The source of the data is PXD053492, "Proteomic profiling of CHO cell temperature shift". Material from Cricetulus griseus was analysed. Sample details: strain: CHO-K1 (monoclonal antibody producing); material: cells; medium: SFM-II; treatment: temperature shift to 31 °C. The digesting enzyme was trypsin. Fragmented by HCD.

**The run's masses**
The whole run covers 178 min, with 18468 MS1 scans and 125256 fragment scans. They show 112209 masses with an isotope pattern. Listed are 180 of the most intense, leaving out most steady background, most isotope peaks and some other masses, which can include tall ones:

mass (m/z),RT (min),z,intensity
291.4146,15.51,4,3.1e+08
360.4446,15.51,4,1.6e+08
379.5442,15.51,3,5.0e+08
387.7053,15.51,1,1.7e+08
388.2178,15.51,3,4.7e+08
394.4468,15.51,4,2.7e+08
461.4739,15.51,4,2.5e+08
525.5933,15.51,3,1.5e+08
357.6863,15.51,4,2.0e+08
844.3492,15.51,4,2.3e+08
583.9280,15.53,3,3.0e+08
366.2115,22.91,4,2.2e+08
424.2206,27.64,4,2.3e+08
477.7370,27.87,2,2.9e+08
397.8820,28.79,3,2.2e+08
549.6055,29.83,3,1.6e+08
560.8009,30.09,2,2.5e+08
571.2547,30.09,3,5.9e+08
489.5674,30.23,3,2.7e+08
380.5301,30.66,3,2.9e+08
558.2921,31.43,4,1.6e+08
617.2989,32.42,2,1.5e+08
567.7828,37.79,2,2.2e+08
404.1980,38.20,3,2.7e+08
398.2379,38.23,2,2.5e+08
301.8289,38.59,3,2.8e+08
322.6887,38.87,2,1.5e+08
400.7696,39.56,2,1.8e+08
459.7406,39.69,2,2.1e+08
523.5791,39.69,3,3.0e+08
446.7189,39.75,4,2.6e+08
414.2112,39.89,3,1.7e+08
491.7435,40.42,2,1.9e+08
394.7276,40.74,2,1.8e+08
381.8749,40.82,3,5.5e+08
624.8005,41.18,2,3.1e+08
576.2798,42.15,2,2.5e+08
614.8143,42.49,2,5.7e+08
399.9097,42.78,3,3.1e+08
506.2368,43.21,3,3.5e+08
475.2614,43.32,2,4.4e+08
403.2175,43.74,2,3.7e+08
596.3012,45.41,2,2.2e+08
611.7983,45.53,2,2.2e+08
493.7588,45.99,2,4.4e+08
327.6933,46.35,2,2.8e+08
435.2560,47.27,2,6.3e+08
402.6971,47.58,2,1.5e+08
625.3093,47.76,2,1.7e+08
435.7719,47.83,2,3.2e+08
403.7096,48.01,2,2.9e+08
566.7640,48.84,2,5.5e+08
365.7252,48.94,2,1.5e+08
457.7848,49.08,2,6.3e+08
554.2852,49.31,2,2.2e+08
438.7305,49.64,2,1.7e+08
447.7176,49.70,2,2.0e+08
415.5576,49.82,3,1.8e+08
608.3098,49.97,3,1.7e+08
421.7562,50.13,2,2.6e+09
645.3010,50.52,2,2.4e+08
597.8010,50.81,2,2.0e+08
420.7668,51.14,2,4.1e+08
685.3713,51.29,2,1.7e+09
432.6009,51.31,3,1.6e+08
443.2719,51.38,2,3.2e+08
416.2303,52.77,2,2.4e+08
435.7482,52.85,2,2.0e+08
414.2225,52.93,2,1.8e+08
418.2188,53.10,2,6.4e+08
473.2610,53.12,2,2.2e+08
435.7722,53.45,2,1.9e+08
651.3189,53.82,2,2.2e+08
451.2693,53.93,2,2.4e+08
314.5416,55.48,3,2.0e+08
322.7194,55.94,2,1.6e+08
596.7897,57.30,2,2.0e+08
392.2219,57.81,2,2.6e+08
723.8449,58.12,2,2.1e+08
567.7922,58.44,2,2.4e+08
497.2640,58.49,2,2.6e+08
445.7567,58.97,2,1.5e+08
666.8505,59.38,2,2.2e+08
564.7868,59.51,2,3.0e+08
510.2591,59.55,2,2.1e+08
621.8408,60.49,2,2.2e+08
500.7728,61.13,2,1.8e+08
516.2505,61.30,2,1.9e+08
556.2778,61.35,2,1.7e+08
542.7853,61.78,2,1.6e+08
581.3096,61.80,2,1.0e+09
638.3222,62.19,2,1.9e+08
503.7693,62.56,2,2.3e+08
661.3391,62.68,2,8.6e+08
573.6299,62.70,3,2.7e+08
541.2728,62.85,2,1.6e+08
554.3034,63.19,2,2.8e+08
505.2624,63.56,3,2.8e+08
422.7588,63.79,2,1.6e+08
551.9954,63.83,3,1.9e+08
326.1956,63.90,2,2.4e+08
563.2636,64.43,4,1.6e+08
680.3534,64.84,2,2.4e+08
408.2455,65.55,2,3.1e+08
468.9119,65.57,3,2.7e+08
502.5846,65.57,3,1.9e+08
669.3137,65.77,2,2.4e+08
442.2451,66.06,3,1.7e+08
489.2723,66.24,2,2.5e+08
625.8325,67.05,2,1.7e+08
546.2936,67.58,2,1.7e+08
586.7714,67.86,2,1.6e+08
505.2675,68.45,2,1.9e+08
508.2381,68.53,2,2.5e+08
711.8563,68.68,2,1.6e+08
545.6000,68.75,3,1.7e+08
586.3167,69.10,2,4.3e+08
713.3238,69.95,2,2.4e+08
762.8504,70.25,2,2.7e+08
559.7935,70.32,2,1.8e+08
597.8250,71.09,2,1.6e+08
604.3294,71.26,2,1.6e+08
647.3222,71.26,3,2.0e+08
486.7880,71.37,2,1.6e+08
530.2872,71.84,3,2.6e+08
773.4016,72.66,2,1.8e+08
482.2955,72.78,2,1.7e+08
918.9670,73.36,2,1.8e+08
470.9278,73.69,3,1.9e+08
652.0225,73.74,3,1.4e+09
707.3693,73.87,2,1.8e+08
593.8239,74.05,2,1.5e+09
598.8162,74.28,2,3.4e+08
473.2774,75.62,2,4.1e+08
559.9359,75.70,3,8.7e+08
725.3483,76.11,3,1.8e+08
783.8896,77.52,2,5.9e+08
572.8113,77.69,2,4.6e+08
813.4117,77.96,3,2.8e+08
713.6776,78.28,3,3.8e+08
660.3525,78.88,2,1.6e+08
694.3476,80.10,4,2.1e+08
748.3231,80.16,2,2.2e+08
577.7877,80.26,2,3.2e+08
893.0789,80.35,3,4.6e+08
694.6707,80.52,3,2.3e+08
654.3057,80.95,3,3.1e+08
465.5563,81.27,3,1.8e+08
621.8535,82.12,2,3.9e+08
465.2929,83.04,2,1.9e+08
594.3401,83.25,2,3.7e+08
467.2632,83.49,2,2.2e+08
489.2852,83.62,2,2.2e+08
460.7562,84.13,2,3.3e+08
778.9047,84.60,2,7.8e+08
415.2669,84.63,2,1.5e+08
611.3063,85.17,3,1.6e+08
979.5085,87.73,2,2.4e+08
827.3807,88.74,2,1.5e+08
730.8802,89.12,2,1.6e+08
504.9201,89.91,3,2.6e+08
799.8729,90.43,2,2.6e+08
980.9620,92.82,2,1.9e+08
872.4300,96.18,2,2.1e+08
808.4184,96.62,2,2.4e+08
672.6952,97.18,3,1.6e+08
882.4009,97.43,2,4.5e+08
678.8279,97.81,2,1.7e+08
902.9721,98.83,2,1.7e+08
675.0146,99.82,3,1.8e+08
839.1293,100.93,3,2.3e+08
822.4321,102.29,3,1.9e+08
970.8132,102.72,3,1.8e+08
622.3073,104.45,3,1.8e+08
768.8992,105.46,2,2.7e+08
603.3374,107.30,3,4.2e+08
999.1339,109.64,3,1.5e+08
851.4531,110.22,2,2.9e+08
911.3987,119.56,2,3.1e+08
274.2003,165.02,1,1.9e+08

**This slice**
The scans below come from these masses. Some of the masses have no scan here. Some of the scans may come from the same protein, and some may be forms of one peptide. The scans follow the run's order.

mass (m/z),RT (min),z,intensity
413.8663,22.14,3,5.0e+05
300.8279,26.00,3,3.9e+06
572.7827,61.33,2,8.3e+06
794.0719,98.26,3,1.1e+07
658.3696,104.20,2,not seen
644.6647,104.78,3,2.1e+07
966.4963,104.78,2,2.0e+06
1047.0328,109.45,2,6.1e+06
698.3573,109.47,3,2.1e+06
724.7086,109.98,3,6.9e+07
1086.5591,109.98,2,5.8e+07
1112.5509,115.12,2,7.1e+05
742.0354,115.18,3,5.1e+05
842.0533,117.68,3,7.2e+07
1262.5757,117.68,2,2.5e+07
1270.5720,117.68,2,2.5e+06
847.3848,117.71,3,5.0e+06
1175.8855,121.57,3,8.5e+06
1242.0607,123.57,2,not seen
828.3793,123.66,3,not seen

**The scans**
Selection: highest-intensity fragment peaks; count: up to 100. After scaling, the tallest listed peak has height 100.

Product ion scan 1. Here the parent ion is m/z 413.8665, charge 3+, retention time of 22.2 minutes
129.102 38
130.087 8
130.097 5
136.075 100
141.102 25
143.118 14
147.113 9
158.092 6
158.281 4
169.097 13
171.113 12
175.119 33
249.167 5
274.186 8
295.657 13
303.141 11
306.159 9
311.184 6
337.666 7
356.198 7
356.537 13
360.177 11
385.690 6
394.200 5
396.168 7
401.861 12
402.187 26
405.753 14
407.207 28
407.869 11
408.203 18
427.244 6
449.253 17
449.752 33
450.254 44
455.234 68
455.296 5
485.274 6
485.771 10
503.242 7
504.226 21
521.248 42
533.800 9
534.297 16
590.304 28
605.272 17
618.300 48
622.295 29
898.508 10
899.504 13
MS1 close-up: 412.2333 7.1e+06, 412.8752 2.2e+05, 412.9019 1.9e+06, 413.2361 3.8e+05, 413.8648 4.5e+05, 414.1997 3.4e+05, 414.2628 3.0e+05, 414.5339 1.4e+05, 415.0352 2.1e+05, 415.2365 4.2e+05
Fragment matches: 175.119: y1, 306.159: y2, 407.207: y3, 521.248: y4, 622.295: y5, 311.184: b3, 455.234: b5, 618.300: b6, 360.177: b7 2+, 158.092: y1-NH3, 503.242: y4-H2O, 504.226: y4-NH3, 605.272: y5-NH3, 303.141: y5-NH3 2+, 427.244: a5, 590.304: a6, 136.075: immonium Y
Top hit: RPGSGYTNTMR, probability 99%

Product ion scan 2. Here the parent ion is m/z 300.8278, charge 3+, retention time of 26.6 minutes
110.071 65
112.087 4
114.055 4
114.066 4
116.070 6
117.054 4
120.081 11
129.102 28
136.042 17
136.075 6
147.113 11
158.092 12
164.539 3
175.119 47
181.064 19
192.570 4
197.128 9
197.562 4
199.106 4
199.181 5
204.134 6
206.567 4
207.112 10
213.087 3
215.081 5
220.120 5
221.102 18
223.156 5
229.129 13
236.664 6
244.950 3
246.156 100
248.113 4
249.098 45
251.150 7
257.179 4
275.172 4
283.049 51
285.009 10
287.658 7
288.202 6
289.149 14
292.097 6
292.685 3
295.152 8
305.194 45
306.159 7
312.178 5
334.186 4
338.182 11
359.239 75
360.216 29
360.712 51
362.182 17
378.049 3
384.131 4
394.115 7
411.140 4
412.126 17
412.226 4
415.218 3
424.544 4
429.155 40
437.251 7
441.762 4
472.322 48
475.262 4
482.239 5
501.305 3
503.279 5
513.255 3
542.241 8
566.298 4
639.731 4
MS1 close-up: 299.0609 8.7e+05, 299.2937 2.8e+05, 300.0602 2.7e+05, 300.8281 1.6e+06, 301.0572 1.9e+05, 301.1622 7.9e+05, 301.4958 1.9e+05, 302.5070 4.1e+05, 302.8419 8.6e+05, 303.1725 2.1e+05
Fragment matches: 175.119: y1, 246.156: y2, 359.239: y3, 472.322: y4, 236.664: y4 2+, 305.194: y5 2+, 292.097: b2, 429.155: b3, 215.081: b3 2+, 542.241: b4, 158.092: y1-NH3, 229.129: y2-NH3, 360.712: y6-NH3 2+, 411.140: b3-H2O, 412.126: b3-NH3, 206.567: b3-NH3 2+, 136.042: a1, 295.152: parent-NH3 3+, 223.156: internal HL-CO, 251.150: internal HL, 110.071: immonium H, 112.087: immonium R-NH3
Top hit: M(+31.99)QHLIAR, probability 90%

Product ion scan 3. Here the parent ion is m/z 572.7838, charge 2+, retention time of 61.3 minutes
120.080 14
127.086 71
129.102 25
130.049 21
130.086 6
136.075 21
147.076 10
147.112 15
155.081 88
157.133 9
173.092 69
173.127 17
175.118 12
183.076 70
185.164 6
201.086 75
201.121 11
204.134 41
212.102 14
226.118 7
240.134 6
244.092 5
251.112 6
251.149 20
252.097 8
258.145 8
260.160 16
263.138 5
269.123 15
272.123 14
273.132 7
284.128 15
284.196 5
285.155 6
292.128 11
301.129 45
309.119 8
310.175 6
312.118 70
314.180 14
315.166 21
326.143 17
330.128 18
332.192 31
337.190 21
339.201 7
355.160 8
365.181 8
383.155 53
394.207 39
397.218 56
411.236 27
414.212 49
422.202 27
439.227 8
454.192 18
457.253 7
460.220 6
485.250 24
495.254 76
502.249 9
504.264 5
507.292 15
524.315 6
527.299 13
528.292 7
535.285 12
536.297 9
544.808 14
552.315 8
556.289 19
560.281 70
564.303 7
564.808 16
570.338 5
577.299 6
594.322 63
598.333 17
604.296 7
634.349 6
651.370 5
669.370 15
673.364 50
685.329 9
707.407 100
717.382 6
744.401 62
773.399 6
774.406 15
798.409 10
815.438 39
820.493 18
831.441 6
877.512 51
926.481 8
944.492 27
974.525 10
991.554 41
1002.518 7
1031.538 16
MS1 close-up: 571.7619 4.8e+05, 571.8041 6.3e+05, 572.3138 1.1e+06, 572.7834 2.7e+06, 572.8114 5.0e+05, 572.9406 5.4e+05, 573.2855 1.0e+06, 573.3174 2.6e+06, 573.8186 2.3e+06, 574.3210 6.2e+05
Fragment matches: 147.076: y1, 260.160: y2, 397.218: y3, 560.281: y4, 673.364: y5, 337.190: y5 2+, 744.401: y6, 815.438: y7, 201.086: b2, 330.128: b3, 130.049: y1-NH3, 798.409: y7-NH3, 183.076: b2-H2O, 312.118: b3-H2O, 383.155: b4-H2O, 454.192: b5-H2O, 173.092: a2, 272.123: internal AEA, 414.212: internal IYH, 485.250: internal AIYH, 527.299: internal IYHL, 136.075: immonium Y
Top hit: EAEAAIYHLQ, probability 99%

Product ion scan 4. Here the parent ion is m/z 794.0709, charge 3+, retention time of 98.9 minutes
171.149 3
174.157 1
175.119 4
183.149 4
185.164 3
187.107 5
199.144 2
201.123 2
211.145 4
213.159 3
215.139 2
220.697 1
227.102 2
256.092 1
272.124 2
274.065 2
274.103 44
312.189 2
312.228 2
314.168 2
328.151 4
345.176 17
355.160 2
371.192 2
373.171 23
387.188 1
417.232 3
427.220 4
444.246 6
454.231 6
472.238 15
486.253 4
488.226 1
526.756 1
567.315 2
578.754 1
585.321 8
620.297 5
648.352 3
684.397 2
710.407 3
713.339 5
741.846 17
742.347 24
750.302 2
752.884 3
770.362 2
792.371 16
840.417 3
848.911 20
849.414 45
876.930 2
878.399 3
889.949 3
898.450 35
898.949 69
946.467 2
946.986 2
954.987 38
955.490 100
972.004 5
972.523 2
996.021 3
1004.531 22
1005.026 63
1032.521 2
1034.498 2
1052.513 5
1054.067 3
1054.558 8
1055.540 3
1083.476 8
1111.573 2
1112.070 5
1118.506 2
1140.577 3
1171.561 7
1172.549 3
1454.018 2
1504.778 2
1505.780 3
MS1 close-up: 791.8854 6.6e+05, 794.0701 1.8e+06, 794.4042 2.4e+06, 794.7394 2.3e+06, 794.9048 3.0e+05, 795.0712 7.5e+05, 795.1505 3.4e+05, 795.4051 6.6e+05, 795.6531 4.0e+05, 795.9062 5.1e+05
Fragment matches: 175.119: y1, 1083.476: y10, 620.297: y11 2+, 713.339: y12 2+, 741.846: y13 2+, 792.371: y14 2+, 848.911: y15 2+, 898.450: y16 2+, 954.987: y17 2+, 1004.531: y18 2+, 1054.067: y19 2+, 1111.573: y20 2+, 274.103: b3, 373.171: b4, 472.238: b5, 585.321: b6, 684.397: b7, 889.949: y16-NH3 2+, 946.467: y17-NH3 2+, 996.021: y18-NH3 2+, 256.092: b3-H2O, 355.160: b4-H2O, 454.231: b5-H2O, 567.315: b6-H2O, 345.176: a4, 444.246: a5, 272.124: internal GDV, 312.228: internal VVI, 314.168: internal DVV, 371.192: internal GDVV, 742.347: y13 2+ isotope, 898.949: y16 2+ isotope, 1112.070: y20 2+ isotope
Top hit: TGDVVIVLTGWRPGSGYTNTMR, probability 99%

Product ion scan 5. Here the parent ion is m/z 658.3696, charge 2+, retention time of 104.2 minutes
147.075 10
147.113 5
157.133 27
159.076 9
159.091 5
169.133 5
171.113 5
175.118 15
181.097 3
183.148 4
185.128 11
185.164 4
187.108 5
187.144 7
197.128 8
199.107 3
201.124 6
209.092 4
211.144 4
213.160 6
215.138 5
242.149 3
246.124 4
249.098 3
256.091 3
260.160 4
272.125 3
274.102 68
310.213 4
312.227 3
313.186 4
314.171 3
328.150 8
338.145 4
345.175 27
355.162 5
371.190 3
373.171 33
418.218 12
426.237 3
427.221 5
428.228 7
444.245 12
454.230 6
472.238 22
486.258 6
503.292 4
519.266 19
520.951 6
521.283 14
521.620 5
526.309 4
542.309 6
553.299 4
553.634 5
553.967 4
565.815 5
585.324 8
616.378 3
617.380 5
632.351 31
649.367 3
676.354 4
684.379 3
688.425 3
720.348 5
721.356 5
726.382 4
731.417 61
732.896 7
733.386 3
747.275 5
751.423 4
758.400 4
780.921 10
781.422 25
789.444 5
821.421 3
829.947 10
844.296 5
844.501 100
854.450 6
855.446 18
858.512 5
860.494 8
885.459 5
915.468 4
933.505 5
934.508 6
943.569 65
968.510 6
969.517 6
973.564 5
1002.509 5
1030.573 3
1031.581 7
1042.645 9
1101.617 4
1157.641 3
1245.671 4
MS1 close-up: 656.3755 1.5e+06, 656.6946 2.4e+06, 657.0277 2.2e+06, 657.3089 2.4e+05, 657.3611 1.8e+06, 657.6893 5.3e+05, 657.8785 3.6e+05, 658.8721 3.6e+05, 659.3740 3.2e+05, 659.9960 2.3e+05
Relative to scan 4, the neutral mass is about 1064.47 Da lighter. The peaks in common include scan 4's b3, b4, b5, b6 and y1.
Fragment matches: 175.118: y1, 418.218: y3, 519.266: y4, 632.351: y5, 731.417: y6, 844.501: y7, 943.569: y8, 1042.645: y9, 159.076: b2, 274.102: b3, 373.171: b4, 472.238: b5, 585.324: b6, 256.091: b3-H2O, 355.162: b4-H2O, 454.230: b5-H2O, 345.175: a4, 444.245: a5, 649.367: parent-H2O 2+, 185.164: internal VI-CO, 187.144: internal LT-CO, 197.128: internal LT-H2O, 213.160: internal VI, 215.138: internal LT, 272.125: internal GDV, 312.227: internal VVI, 314.171: internal DVV, 371.190: internal GDVV, 159.091: immonium W
Top hit: TGDVVIVLTGWR, probability 99%

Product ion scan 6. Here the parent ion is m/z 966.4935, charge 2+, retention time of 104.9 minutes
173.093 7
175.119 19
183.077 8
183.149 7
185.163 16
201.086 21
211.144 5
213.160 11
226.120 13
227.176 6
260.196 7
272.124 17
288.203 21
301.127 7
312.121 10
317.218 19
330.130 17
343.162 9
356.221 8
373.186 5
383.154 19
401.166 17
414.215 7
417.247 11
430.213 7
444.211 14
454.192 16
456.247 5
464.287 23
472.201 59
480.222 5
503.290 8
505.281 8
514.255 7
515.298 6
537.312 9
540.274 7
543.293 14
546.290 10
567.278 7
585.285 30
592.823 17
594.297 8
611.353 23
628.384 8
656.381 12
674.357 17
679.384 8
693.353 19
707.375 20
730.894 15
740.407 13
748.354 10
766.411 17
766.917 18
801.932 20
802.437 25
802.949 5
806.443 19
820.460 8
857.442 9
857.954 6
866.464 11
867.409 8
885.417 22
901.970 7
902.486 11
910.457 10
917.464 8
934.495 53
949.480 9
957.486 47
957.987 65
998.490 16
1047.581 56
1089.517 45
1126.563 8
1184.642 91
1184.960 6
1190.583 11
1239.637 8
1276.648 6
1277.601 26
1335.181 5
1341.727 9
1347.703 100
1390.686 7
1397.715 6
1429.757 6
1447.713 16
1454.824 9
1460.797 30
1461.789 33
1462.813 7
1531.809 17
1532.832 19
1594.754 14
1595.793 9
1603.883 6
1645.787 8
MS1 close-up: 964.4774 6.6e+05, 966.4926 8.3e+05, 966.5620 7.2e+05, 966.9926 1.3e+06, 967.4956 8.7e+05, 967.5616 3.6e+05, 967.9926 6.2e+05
Relative to scan 3, the neutral mass is about 787.42 Da heavier. Shared peaks include scan 3's b2 and b3. Moved by the same mass: that scan's y1 to 934.495 (y7 here), y2 to 1047.581 (y8 here), y3 to 1184.642 (y9 here), y4 to 1347.703 (y10 here), y5 to 1460.797 (y11 here).
Fragment matches: 175.119: y1, 288.203: y2, 417.247: y3, 546.290: y4, 693.353: y5, 806.443: y6, 934.495: y7, 1047.581: y8, 1184.642: y9, 592.823: y9 2+, 1347.703: y10, 674.357: y10 2+, 1460.797: y11, 730.894: y11 2+, 1531.809: y12, 766.411: y12 2+, 801.932: y13 2+, 866.464: y14 2+, 901.970: y15 2+, 201.086: b2, 330.130: b3, 401.166: b4, 472.201: b5, 585.285: b6, 748.354: b7, 885.417: b8, 998.490: b9, 1126.563: b10, 1239.637: b11, 917.464: y7-NH3, 515.298: y8-H2O 2+, 857.442: y14-H2O 2+, 857.954: y14-NH3 2+, 183.077: b2-H2O, 312.121: b3-H2O, 383.154: b4-H2O, 454.192: b5-H2O, 567.278: b6-H2O, 867.409: b8-H2O, 173.093: a2, 444.211: a5, 957.486: parent-H2O 2+, 957.987: parent-NH3 2+, 272.124: internal AEA, 301.127: internal YH, 343.162: internal AEAA, 414.215: internal IYH, 766.917: y12 2+ isotope, 802.437: y13 2+ isotope, 1461.789: y11 isotope
Top hit: EAEAAIYHLQLFEELR, probability 99%
Probable co-eluting peptide: LPQFGISTPGSDLDMNIK (2+), giving 211.144: b2, 260.196: y2, 505.281: y4, 543.293: b5, 1089.517: y10, 1277.601: y12, 1390.686: y13, 1447.713: y14

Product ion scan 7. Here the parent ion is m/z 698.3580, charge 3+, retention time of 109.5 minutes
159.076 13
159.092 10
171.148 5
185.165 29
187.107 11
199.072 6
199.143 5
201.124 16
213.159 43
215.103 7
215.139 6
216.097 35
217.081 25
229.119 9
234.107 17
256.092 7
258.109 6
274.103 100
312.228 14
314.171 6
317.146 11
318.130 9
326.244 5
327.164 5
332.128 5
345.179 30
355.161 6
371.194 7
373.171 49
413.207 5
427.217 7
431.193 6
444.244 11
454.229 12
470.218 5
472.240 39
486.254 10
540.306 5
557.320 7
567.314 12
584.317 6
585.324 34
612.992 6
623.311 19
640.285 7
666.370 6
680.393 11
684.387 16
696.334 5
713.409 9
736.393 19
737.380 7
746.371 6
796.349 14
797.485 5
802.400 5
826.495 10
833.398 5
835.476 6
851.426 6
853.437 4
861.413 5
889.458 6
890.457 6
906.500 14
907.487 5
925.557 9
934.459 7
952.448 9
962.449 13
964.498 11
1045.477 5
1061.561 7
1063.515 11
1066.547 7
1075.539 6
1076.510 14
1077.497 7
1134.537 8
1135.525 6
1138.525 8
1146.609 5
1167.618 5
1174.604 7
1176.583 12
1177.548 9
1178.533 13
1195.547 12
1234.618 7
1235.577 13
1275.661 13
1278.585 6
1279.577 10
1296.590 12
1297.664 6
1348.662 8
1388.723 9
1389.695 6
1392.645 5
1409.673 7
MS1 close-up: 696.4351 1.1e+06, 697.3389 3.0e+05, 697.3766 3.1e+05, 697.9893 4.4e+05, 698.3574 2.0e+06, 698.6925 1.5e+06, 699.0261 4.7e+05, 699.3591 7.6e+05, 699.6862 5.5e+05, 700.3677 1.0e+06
Relative to scan 4, the neutral mass is about 287.14 Da lighter. The peaks in common include scan 4's b3, b4, b5, b6 and b7. Shifted by that mass: that scan's y10 to 796.349 (y8 here).
Fragment matches: 234.107: y2, 796.349: y8, 952.448: y9, 1138.525: y10, 1195.547: y11, 1296.590: y12, 1409.673: y13, 159.076: b2, 274.103: b3, 373.171: b4, 472.240: b5, 585.324: b6, 684.387: b7, 797.485: b8, 216.097: y2-H2O, 217.081: y2-NH3, 317.146: y3-H2O, 318.130: y3-NH3, 1177.548: y11-H2O, 1178.533: y11-NH3, 1278.585: y12-H2O, 1279.577: y12-NH3, 640.285: y12-NH3 2+, 1392.645: y13-NH3, 696.334: y13-H2O 2+, 746.371: y14-NH3 2+, 256.092: b3-H2O, 355.161: b4-H2O, 454.229: b5-H2O, 567.314: b6-H2O, 345.179: a4, 444.244: a5, 171.148: internal VV-CO, 185.165: internal VI-CO, 187.107: internal DV-CO, 199.143: internal VV, 213.159: internal VI, 215.103: internal DV, 215.139: internal LT, 312.228: internal VVI, 314.171: internal DVV, 326.244: internal IVL, 371.194: internal GDVV, 159.092: immonium W
Top hit: TGDVVIVLTGWRPGSGYTNT, probability 99%

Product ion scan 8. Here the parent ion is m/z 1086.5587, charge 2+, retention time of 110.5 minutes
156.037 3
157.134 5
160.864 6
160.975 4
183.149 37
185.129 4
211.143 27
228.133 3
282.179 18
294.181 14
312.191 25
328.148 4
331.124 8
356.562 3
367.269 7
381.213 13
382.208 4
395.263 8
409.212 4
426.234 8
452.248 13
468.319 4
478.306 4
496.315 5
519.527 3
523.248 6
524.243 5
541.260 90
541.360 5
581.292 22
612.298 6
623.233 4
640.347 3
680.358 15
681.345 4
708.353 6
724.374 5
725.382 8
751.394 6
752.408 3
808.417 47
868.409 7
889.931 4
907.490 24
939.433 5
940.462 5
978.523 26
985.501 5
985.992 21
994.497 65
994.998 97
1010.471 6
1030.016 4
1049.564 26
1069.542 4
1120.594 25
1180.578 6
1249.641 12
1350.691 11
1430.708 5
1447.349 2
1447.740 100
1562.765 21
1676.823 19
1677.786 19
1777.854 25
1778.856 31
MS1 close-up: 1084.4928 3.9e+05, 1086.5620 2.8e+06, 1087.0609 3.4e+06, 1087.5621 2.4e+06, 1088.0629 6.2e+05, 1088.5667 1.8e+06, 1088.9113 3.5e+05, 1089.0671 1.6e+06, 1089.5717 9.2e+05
Fragment matches: 294.181: y2, 381.213: y3, 452.248: y4, 581.292: y5, 680.358: y6, 751.394: y7, 808.417: y8, 907.490: y9, 978.523: y10, 1049.564: y11, 1120.594: y12, 1249.641: y13, 1350.691: y14, 1447.740: y15, 724.374: y15 2+, 1562.765: y16, 1676.823: y17, 1777.854: y18, 994.497: y20 2+, 1030.016: y21 2+, 185.129: b2, 282.179: b3, 395.263: b4, 496.315: b5, 725.382: b7, 1430.708: y15-NH3, 985.501: y20-H2O 2+, 985.992: y20-NH3 2+, 478.306: b5-H2O, 708.353: b7-NH3, 157.134: a2, 367.269: a4, 468.319: a5, 183.149: internal PI-CO, 211.143: internal PI, 228.133: internal AVG, 312.191: internal PIT, 328.148: internal PTE, 331.124: internal TND, 426.234: internal PITN, 541.260: internal PITND, 994.998: y20 2+ isotope, 1778.856: y18 isotope
Top hit: LAPITNDPTEAAAVGAVEASFK, probability 99%

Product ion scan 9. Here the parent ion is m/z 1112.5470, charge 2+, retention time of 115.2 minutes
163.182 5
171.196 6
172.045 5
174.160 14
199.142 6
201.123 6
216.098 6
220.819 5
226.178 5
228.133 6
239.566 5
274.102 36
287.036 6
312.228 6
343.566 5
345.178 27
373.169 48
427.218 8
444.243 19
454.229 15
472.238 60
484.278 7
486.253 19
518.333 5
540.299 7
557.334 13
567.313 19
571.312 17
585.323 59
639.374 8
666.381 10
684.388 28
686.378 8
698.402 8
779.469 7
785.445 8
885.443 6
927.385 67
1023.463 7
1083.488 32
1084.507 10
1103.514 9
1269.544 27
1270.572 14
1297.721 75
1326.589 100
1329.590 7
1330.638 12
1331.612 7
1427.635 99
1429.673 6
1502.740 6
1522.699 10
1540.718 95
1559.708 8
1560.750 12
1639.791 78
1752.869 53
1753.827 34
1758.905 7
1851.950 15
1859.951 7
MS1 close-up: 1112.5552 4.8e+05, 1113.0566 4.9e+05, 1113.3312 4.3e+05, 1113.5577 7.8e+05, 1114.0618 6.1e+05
Against scan 7, this peptide measures about 131.03 Da heavier. Recurring here: scan 7's b3, b4, b5, b6 and b7. Shifted by that mass: scan 7's y8 to 927.385 (y9 here), y9 to 1083.488 (y10 here), y11 to 1326.589 (y12 here), y12 to 1427.635 (y13 here), y13 to 1540.718 (y14 here).
Fragment matches: 927.385: y9, 1083.488: y10, 1326.589: y12, 1427.635: y13, 1540.718: y14, 1639.791: y15, 1752.869: y16, 1851.950: y17, 274.102: b3, 373.169: b4, 472.238: b5, 585.323: b6, 684.388: b7, 1297.721: b12, 1758.905: b17, 1859.951: b18, 1522.699: y14-H2O, 454.229: b5-H2O, 567.313: b6-H2O, 666.381: b7-H2O, 779.469: b8-H2O, 345.178: a4, 444.243: a5, 199.142: internal VV, 216.098: internal TN, 312.228: internal VVI
Top hit: TGDVVIVLTGWRPGSGYTNTM, probability 99%

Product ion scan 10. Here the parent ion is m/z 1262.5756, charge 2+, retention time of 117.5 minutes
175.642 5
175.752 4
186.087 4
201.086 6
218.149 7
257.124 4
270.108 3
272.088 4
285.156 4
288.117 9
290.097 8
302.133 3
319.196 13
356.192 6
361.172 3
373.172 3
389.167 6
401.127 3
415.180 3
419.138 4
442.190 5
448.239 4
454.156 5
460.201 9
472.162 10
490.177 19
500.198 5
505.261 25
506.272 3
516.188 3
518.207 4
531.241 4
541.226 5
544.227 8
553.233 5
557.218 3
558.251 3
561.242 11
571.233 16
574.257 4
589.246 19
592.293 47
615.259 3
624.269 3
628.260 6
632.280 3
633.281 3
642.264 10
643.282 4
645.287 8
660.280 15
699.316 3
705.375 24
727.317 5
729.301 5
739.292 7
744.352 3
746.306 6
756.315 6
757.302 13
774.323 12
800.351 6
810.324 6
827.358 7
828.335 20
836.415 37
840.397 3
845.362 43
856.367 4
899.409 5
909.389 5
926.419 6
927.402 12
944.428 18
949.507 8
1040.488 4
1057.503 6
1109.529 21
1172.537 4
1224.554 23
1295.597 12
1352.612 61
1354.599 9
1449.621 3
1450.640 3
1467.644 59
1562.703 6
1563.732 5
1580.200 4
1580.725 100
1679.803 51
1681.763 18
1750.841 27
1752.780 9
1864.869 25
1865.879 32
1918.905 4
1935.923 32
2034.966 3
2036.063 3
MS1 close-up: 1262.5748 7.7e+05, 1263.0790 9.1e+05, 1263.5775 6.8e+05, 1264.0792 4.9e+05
Fragment matches: 218.149: y2, 319.196: y3, 448.239: y4, 505.261: y5, 592.293: y6, 705.375: y7, 836.415: y8, 949.507: y9, 1109.529: y10, 1224.554: y11, 1295.597: y12, 1352.612: y13, 1467.644: y14, 1580.725: y15, 1679.803: y16, 840.397: y16 2+, 1750.841: y17, 1864.869: y18, 1935.923: y19, 2034.966: y20, 201.086: b2, 288.117: b3, 490.177: b5, 589.246: b6, 660.280: b7, 774.323: b8, 845.362: b9, 944.428: b10, 1057.503: b11, 1172.537: b12, 1449.621: y14-H2O, 1562.703: y15-H2O, 1918.905: y19-NH3, 270.108: b3-H2O, 472.162: b5-H2O, 571.233: b6-H2O, 642.264: b7-H2O, 756.315: b8-H2O, 757.302: b8-NH3, 827.358: b9-H2O, 828.335: b9-NH3, 926.419: b10-H2O, 927.402: b10-NH3, 1040.488: b11-NH3, 186.087: internal AN, 257.124: internal ANA, 272.088: internal SSD-H2O, 285.156: internal VAN, 290.097: internal SSD, 302.133: internal SDV, 356.192: internal VANA, 373.172: internal SDVA, 389.167: internal SSDV, 419.138: internal ESSD, 1865.879: y18 isotope
Top hit: AESSDVANAVLDGADC(+57.02)IMLSGETAK, probability 99%

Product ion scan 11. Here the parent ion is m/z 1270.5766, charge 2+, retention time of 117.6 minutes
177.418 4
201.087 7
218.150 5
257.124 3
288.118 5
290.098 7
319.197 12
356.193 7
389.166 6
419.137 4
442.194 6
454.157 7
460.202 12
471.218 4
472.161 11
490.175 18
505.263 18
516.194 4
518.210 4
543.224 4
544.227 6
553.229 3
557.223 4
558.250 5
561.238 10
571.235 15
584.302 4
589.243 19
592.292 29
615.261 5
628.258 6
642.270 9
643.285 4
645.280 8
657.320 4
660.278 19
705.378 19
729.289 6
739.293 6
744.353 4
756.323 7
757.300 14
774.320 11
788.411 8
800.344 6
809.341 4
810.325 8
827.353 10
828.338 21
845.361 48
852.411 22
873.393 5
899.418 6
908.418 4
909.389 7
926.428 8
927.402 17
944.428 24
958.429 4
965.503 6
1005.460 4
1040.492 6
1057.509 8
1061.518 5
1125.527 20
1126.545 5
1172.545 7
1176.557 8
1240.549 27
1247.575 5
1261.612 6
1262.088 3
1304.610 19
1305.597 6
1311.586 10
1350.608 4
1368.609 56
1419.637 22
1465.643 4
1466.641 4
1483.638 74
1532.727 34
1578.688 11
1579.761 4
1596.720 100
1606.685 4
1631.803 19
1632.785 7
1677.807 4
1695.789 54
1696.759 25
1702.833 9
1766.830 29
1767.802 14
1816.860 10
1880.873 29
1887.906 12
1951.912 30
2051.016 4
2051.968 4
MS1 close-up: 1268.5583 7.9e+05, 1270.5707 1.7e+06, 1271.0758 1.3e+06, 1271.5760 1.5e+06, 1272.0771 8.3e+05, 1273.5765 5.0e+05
Relative to scan 10, this peptide measures about 16.00 Da heavier. Recurring here: scan 10's b10, b11, b12, y2, y3, y5, y6 and y7. Moved by the same mass: scan 10's y8 to 852.411, y9 to 965.503, y10 to 1125.527, y11 to 1240.549, y12 to 1311.586.
Fragment matches: 218.150: y2, 319.197: y3, 505.263: y5, 592.292: y6, 705.378: y7, 852.411: y8, 965.503: y9, 1125.527: y10, 1240.549: y11, 1311.586: y12, 1368.609: y13, 1483.638: y14, 1596.720: y15, 1695.789: y16, 1766.830: y17, 1880.873: y18, 1951.912: y19, 201.087: b2, 288.118: b3, 490.175: b5, 589.243: b6, 660.278: b7, 774.320: b8, 845.361: b9, 944.428: b10, 1057.509: b11, 1172.545: b12, 788.411: y8-CH4SO, 1176.557: y11-CH4SO, 1304.610: y13-CH4SO, 1350.608: y13-H2O, 1419.637: y14-CH4SO, 1465.643: y14-H2O, 1532.727: y15-CH4SO, 1578.688: y15-H2O, 1702.833: y17-CH4SO, 1816.860: y18-CH4SO, 1887.906: y19-CH4SO, 472.161: b5-H2O, 571.235: b6-H2O, 642.270: b7-H2O, 756.323: b8-H2O, 757.300: b8-NH3, 827.353: b9-H2O, 828.338: b9-NH3, 926.428: b10-H2O, 927.402: b10-NH3, 1040.492: b11-NH3, 257.124: internal ANA, 290.098: internal SSD, 356.193: internal VANA, 389.166: internal SSDV, 419.137: internal ESSD, 1466.641: y14-H2O isotope
Top hit: AESSDVANAVLDGADC(+57.02)IM(+15.99)LSGETAK, probability 99%

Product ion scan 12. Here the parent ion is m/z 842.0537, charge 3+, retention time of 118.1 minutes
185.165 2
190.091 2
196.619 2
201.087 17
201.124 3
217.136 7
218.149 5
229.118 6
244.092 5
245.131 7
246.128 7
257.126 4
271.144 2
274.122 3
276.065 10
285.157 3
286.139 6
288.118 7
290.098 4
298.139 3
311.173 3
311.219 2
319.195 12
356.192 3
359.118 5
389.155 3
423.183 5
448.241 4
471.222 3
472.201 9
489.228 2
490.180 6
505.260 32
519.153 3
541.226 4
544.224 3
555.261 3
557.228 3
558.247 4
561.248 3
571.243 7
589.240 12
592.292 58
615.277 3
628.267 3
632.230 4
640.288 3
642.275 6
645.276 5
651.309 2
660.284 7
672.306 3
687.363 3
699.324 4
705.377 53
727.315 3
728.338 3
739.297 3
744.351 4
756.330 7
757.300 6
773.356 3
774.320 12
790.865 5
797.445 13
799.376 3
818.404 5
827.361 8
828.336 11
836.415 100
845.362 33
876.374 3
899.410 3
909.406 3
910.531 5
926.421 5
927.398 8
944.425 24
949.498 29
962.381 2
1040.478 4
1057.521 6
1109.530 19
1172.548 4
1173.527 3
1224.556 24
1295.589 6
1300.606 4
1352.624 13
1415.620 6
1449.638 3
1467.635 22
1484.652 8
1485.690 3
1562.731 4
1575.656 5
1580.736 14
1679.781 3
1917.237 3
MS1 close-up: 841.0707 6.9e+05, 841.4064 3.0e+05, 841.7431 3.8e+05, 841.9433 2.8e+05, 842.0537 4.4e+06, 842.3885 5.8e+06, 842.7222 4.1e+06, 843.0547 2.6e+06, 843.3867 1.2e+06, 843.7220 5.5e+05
Same neutral mass as scan 10, in a different charge state. The peaks in common include that scan's y9, y10, y11, y12, y13, y14, y15 and y16.
Fragment matches: 218.149: y2, 319.195: y3, 448.241: y4, 505.260: y5, 592.292: y6, 705.377: y7, 836.415: y8, 949.498: y9, 1109.530: y10, 555.261: y10 2+, 1224.556: y11, 1295.589: y12, 1352.624: y13, 1467.635: y14, 1580.736: y15, 790.865: y15 2+, 1679.781: y16, 201.087: b2, 288.118: b3, 490.180: b5, 589.240: b6, 660.284: b7, 774.320: b8, 845.362: b9, 944.425: b10, 1057.521: b11, 1172.548: b12, 1300.606: b14, 1415.620: b15, 1575.656: b16, 201.124: y2-NH3, 687.363: y7-H2O, 818.404: y8-H2O, 1449.638: y14-H2O, 1562.731: y15-H2O, 571.243: b6-H2O, 642.275: b7-H2O, 756.330: b8-H2O, 757.300: b8-NH3, 827.361: b9-H2O, 828.336: b9-NH3, 926.421: b10-H2O, 927.398: b10-NH3, 1040.478: b11-NH3, 561.248: a6, 217.136: internal IM-CO, 229.118: internal LD, 244.092: internal DGA, 245.131: internal IM, 246.128: internal C(+57.02)I-CO, 257.126: internal ANA, 274.122: internal C(+57.02)I, 276.065: internal DC(+57.02), 285.157: internal VAN, 286.139: internal DVA, 290.098: internal SSD, 356.192: internal VANA, 359.118: internal DGAD
Top hit: AESSDVANAVLDGADC(+57.02)IMLSGETAK, probability 99%

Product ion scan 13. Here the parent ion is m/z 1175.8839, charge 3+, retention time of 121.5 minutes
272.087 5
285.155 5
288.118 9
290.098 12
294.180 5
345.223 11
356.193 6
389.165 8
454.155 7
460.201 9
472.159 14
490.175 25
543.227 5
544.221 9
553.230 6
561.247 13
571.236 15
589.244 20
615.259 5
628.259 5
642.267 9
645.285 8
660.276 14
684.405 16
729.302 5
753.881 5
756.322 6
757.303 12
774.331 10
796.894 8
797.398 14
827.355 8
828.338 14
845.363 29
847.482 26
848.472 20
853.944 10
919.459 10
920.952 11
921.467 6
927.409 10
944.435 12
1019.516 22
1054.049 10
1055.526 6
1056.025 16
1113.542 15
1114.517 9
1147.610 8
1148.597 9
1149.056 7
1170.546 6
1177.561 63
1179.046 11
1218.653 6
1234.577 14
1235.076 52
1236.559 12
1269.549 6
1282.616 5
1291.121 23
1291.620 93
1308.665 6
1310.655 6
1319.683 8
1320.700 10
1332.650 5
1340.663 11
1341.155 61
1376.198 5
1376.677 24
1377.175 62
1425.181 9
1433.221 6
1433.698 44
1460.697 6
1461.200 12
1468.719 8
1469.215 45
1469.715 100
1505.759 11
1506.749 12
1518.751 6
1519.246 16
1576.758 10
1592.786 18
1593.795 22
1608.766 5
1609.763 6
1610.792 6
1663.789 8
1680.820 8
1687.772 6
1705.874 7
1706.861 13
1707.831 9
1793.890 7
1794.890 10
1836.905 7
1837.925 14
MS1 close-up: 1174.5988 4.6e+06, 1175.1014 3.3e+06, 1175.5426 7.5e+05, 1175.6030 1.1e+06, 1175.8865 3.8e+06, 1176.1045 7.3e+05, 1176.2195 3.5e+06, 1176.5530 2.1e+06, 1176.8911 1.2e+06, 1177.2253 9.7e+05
Fragment matches: none
Top hit: no reliable match

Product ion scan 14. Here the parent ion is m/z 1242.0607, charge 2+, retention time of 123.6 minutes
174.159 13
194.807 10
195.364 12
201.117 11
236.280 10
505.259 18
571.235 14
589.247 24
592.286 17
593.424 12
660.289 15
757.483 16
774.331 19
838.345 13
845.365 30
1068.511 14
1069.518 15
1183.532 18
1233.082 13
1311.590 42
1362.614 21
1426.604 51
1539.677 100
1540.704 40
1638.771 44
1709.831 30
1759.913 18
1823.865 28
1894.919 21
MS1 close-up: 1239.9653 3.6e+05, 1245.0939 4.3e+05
Compared with scan 11, this peptide measures about 57.03 Da lighter. The peaks in common include that scan's b6, b7, b8, b9, y5 and y6. Shifted by that mass: that scan's y10 to 1068.511, y11 to 1183.532, y13 to 1311.590, y14 to 1426.604, y15 to 1539.677.
Fragment matches: 505.259: y5, 592.286: y6, 1068.511: y10, 1183.532: y11, 1311.590: y13, 1426.604: y14, 1539.677: y15, 1638.771: y16, 1709.831: y17, 1823.865: y18, 1894.919: y19, 589.247: b6, 660.289: b7, 774.331: b8, 845.365: b9, 1362.614: y14-CH4SO, 571.235: b6-H2O, 1233.082: parent-H2O 2+, 1069.518: y10 isotope
Top hit: AESSDVANAVLDGADCIM(+15.99)LSGETAK, probability 90%

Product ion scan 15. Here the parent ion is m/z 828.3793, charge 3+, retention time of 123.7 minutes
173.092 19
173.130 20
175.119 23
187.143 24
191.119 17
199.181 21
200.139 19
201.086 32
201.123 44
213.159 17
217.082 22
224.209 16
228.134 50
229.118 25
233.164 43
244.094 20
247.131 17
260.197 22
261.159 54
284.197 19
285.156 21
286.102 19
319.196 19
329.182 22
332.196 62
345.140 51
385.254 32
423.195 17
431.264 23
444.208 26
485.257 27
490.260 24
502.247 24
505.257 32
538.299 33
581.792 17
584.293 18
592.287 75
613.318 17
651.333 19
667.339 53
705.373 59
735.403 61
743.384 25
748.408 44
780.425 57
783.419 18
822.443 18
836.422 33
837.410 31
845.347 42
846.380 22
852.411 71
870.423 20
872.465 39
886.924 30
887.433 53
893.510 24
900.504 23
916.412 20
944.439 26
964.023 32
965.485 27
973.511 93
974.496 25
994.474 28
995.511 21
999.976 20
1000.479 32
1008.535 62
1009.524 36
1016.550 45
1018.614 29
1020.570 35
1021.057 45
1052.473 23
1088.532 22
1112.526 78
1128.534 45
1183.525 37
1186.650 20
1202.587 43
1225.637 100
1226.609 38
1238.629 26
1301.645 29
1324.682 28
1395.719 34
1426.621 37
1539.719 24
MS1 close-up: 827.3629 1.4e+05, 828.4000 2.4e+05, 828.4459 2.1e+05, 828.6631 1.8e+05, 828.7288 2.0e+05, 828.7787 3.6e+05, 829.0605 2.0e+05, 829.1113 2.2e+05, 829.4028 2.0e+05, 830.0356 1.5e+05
Same neutral mass as scan 14, in a different charge state and at about the same time. The peaks in common include scan 14's b9, y5, y6, y11 and y14.
Fragment matches: 319.196: y3, 505.257: y5, 592.287: y6, 705.373: y7, 852.411: y8, 965.485: y9, 1183.525: y11, 1426.621: y14, 1539.719: y15, 201.086: b2, 845.347: b9, 944.439: b10, 200.139: y2-H2O, 201.123: y2-NH3, 173.092: a2
Top hit: AESSDVANAVLDGADCIM(+15.99)LSGETAK, probability 90%

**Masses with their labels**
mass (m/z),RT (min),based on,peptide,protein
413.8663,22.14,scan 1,RPGSGYTNTMR,Pkm
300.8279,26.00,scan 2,M(+31.99)QHLIAR,Pkm
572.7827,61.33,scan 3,EAEAAIYHLQ,Pkm
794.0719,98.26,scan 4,TGDVVIVLTGWRPGSGYTNTMR,Pkm
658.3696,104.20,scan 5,TGDVVIVLTGWR,Pkm
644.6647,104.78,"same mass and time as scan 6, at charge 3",EAEAAIYHLQLFEELR,Pkm
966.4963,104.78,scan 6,EAEAAIYHLQLFEELR,Pkm
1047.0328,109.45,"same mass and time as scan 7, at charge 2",TGDVVIVLTGWRPGSGYTNT,Pkm
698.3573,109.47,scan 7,TGDVVIVLTGWRPGSGYTNT,Pkm
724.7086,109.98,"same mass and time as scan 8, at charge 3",LAPITNDPTEAAAVGAVEASFK,Pkm
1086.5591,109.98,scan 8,LAPITNDPTEAAAVGAVEASFK,Pkm
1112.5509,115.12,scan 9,TGDVVIVLTGWRPGSGYTNTM,Pkm
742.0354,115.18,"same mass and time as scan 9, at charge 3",TGDVVIVLTGWRPGSGYTNTM,Pkm
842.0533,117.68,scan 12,AESSDVANAVLDGADC(+57.02)IMLSGETAK,Pkm
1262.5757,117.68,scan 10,AESSDVANAVLDGADC(+57.02)IMLSGETAK,Pkm
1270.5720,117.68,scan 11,AESSDVANAVLDGADC(+57.02)IM(+15.99)LSGETAK,Pkm
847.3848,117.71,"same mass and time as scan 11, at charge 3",AESSDVANAVLDGADC(+57.02)IM(+15.99)LSGETAK,Pkm
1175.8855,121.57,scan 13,not assigned,-
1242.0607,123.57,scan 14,AESSDVANAVLDGADCIM(+15.99)LSGETAK,Pkm
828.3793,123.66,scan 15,AESSDVANAVLDGADCIM(+15.99)LSGETAK,Pkm

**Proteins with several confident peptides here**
- Scans 1, 2, 3, 4, 5, 6, 7, 8, 9, 10, 11, 12, 14 and 15: 10 peptides of Pyruvate kinase (Pkm, A0A9J7K853). These scans cover residues 403-427, 437-459, 461-482 and 565-586 of its 591 residues.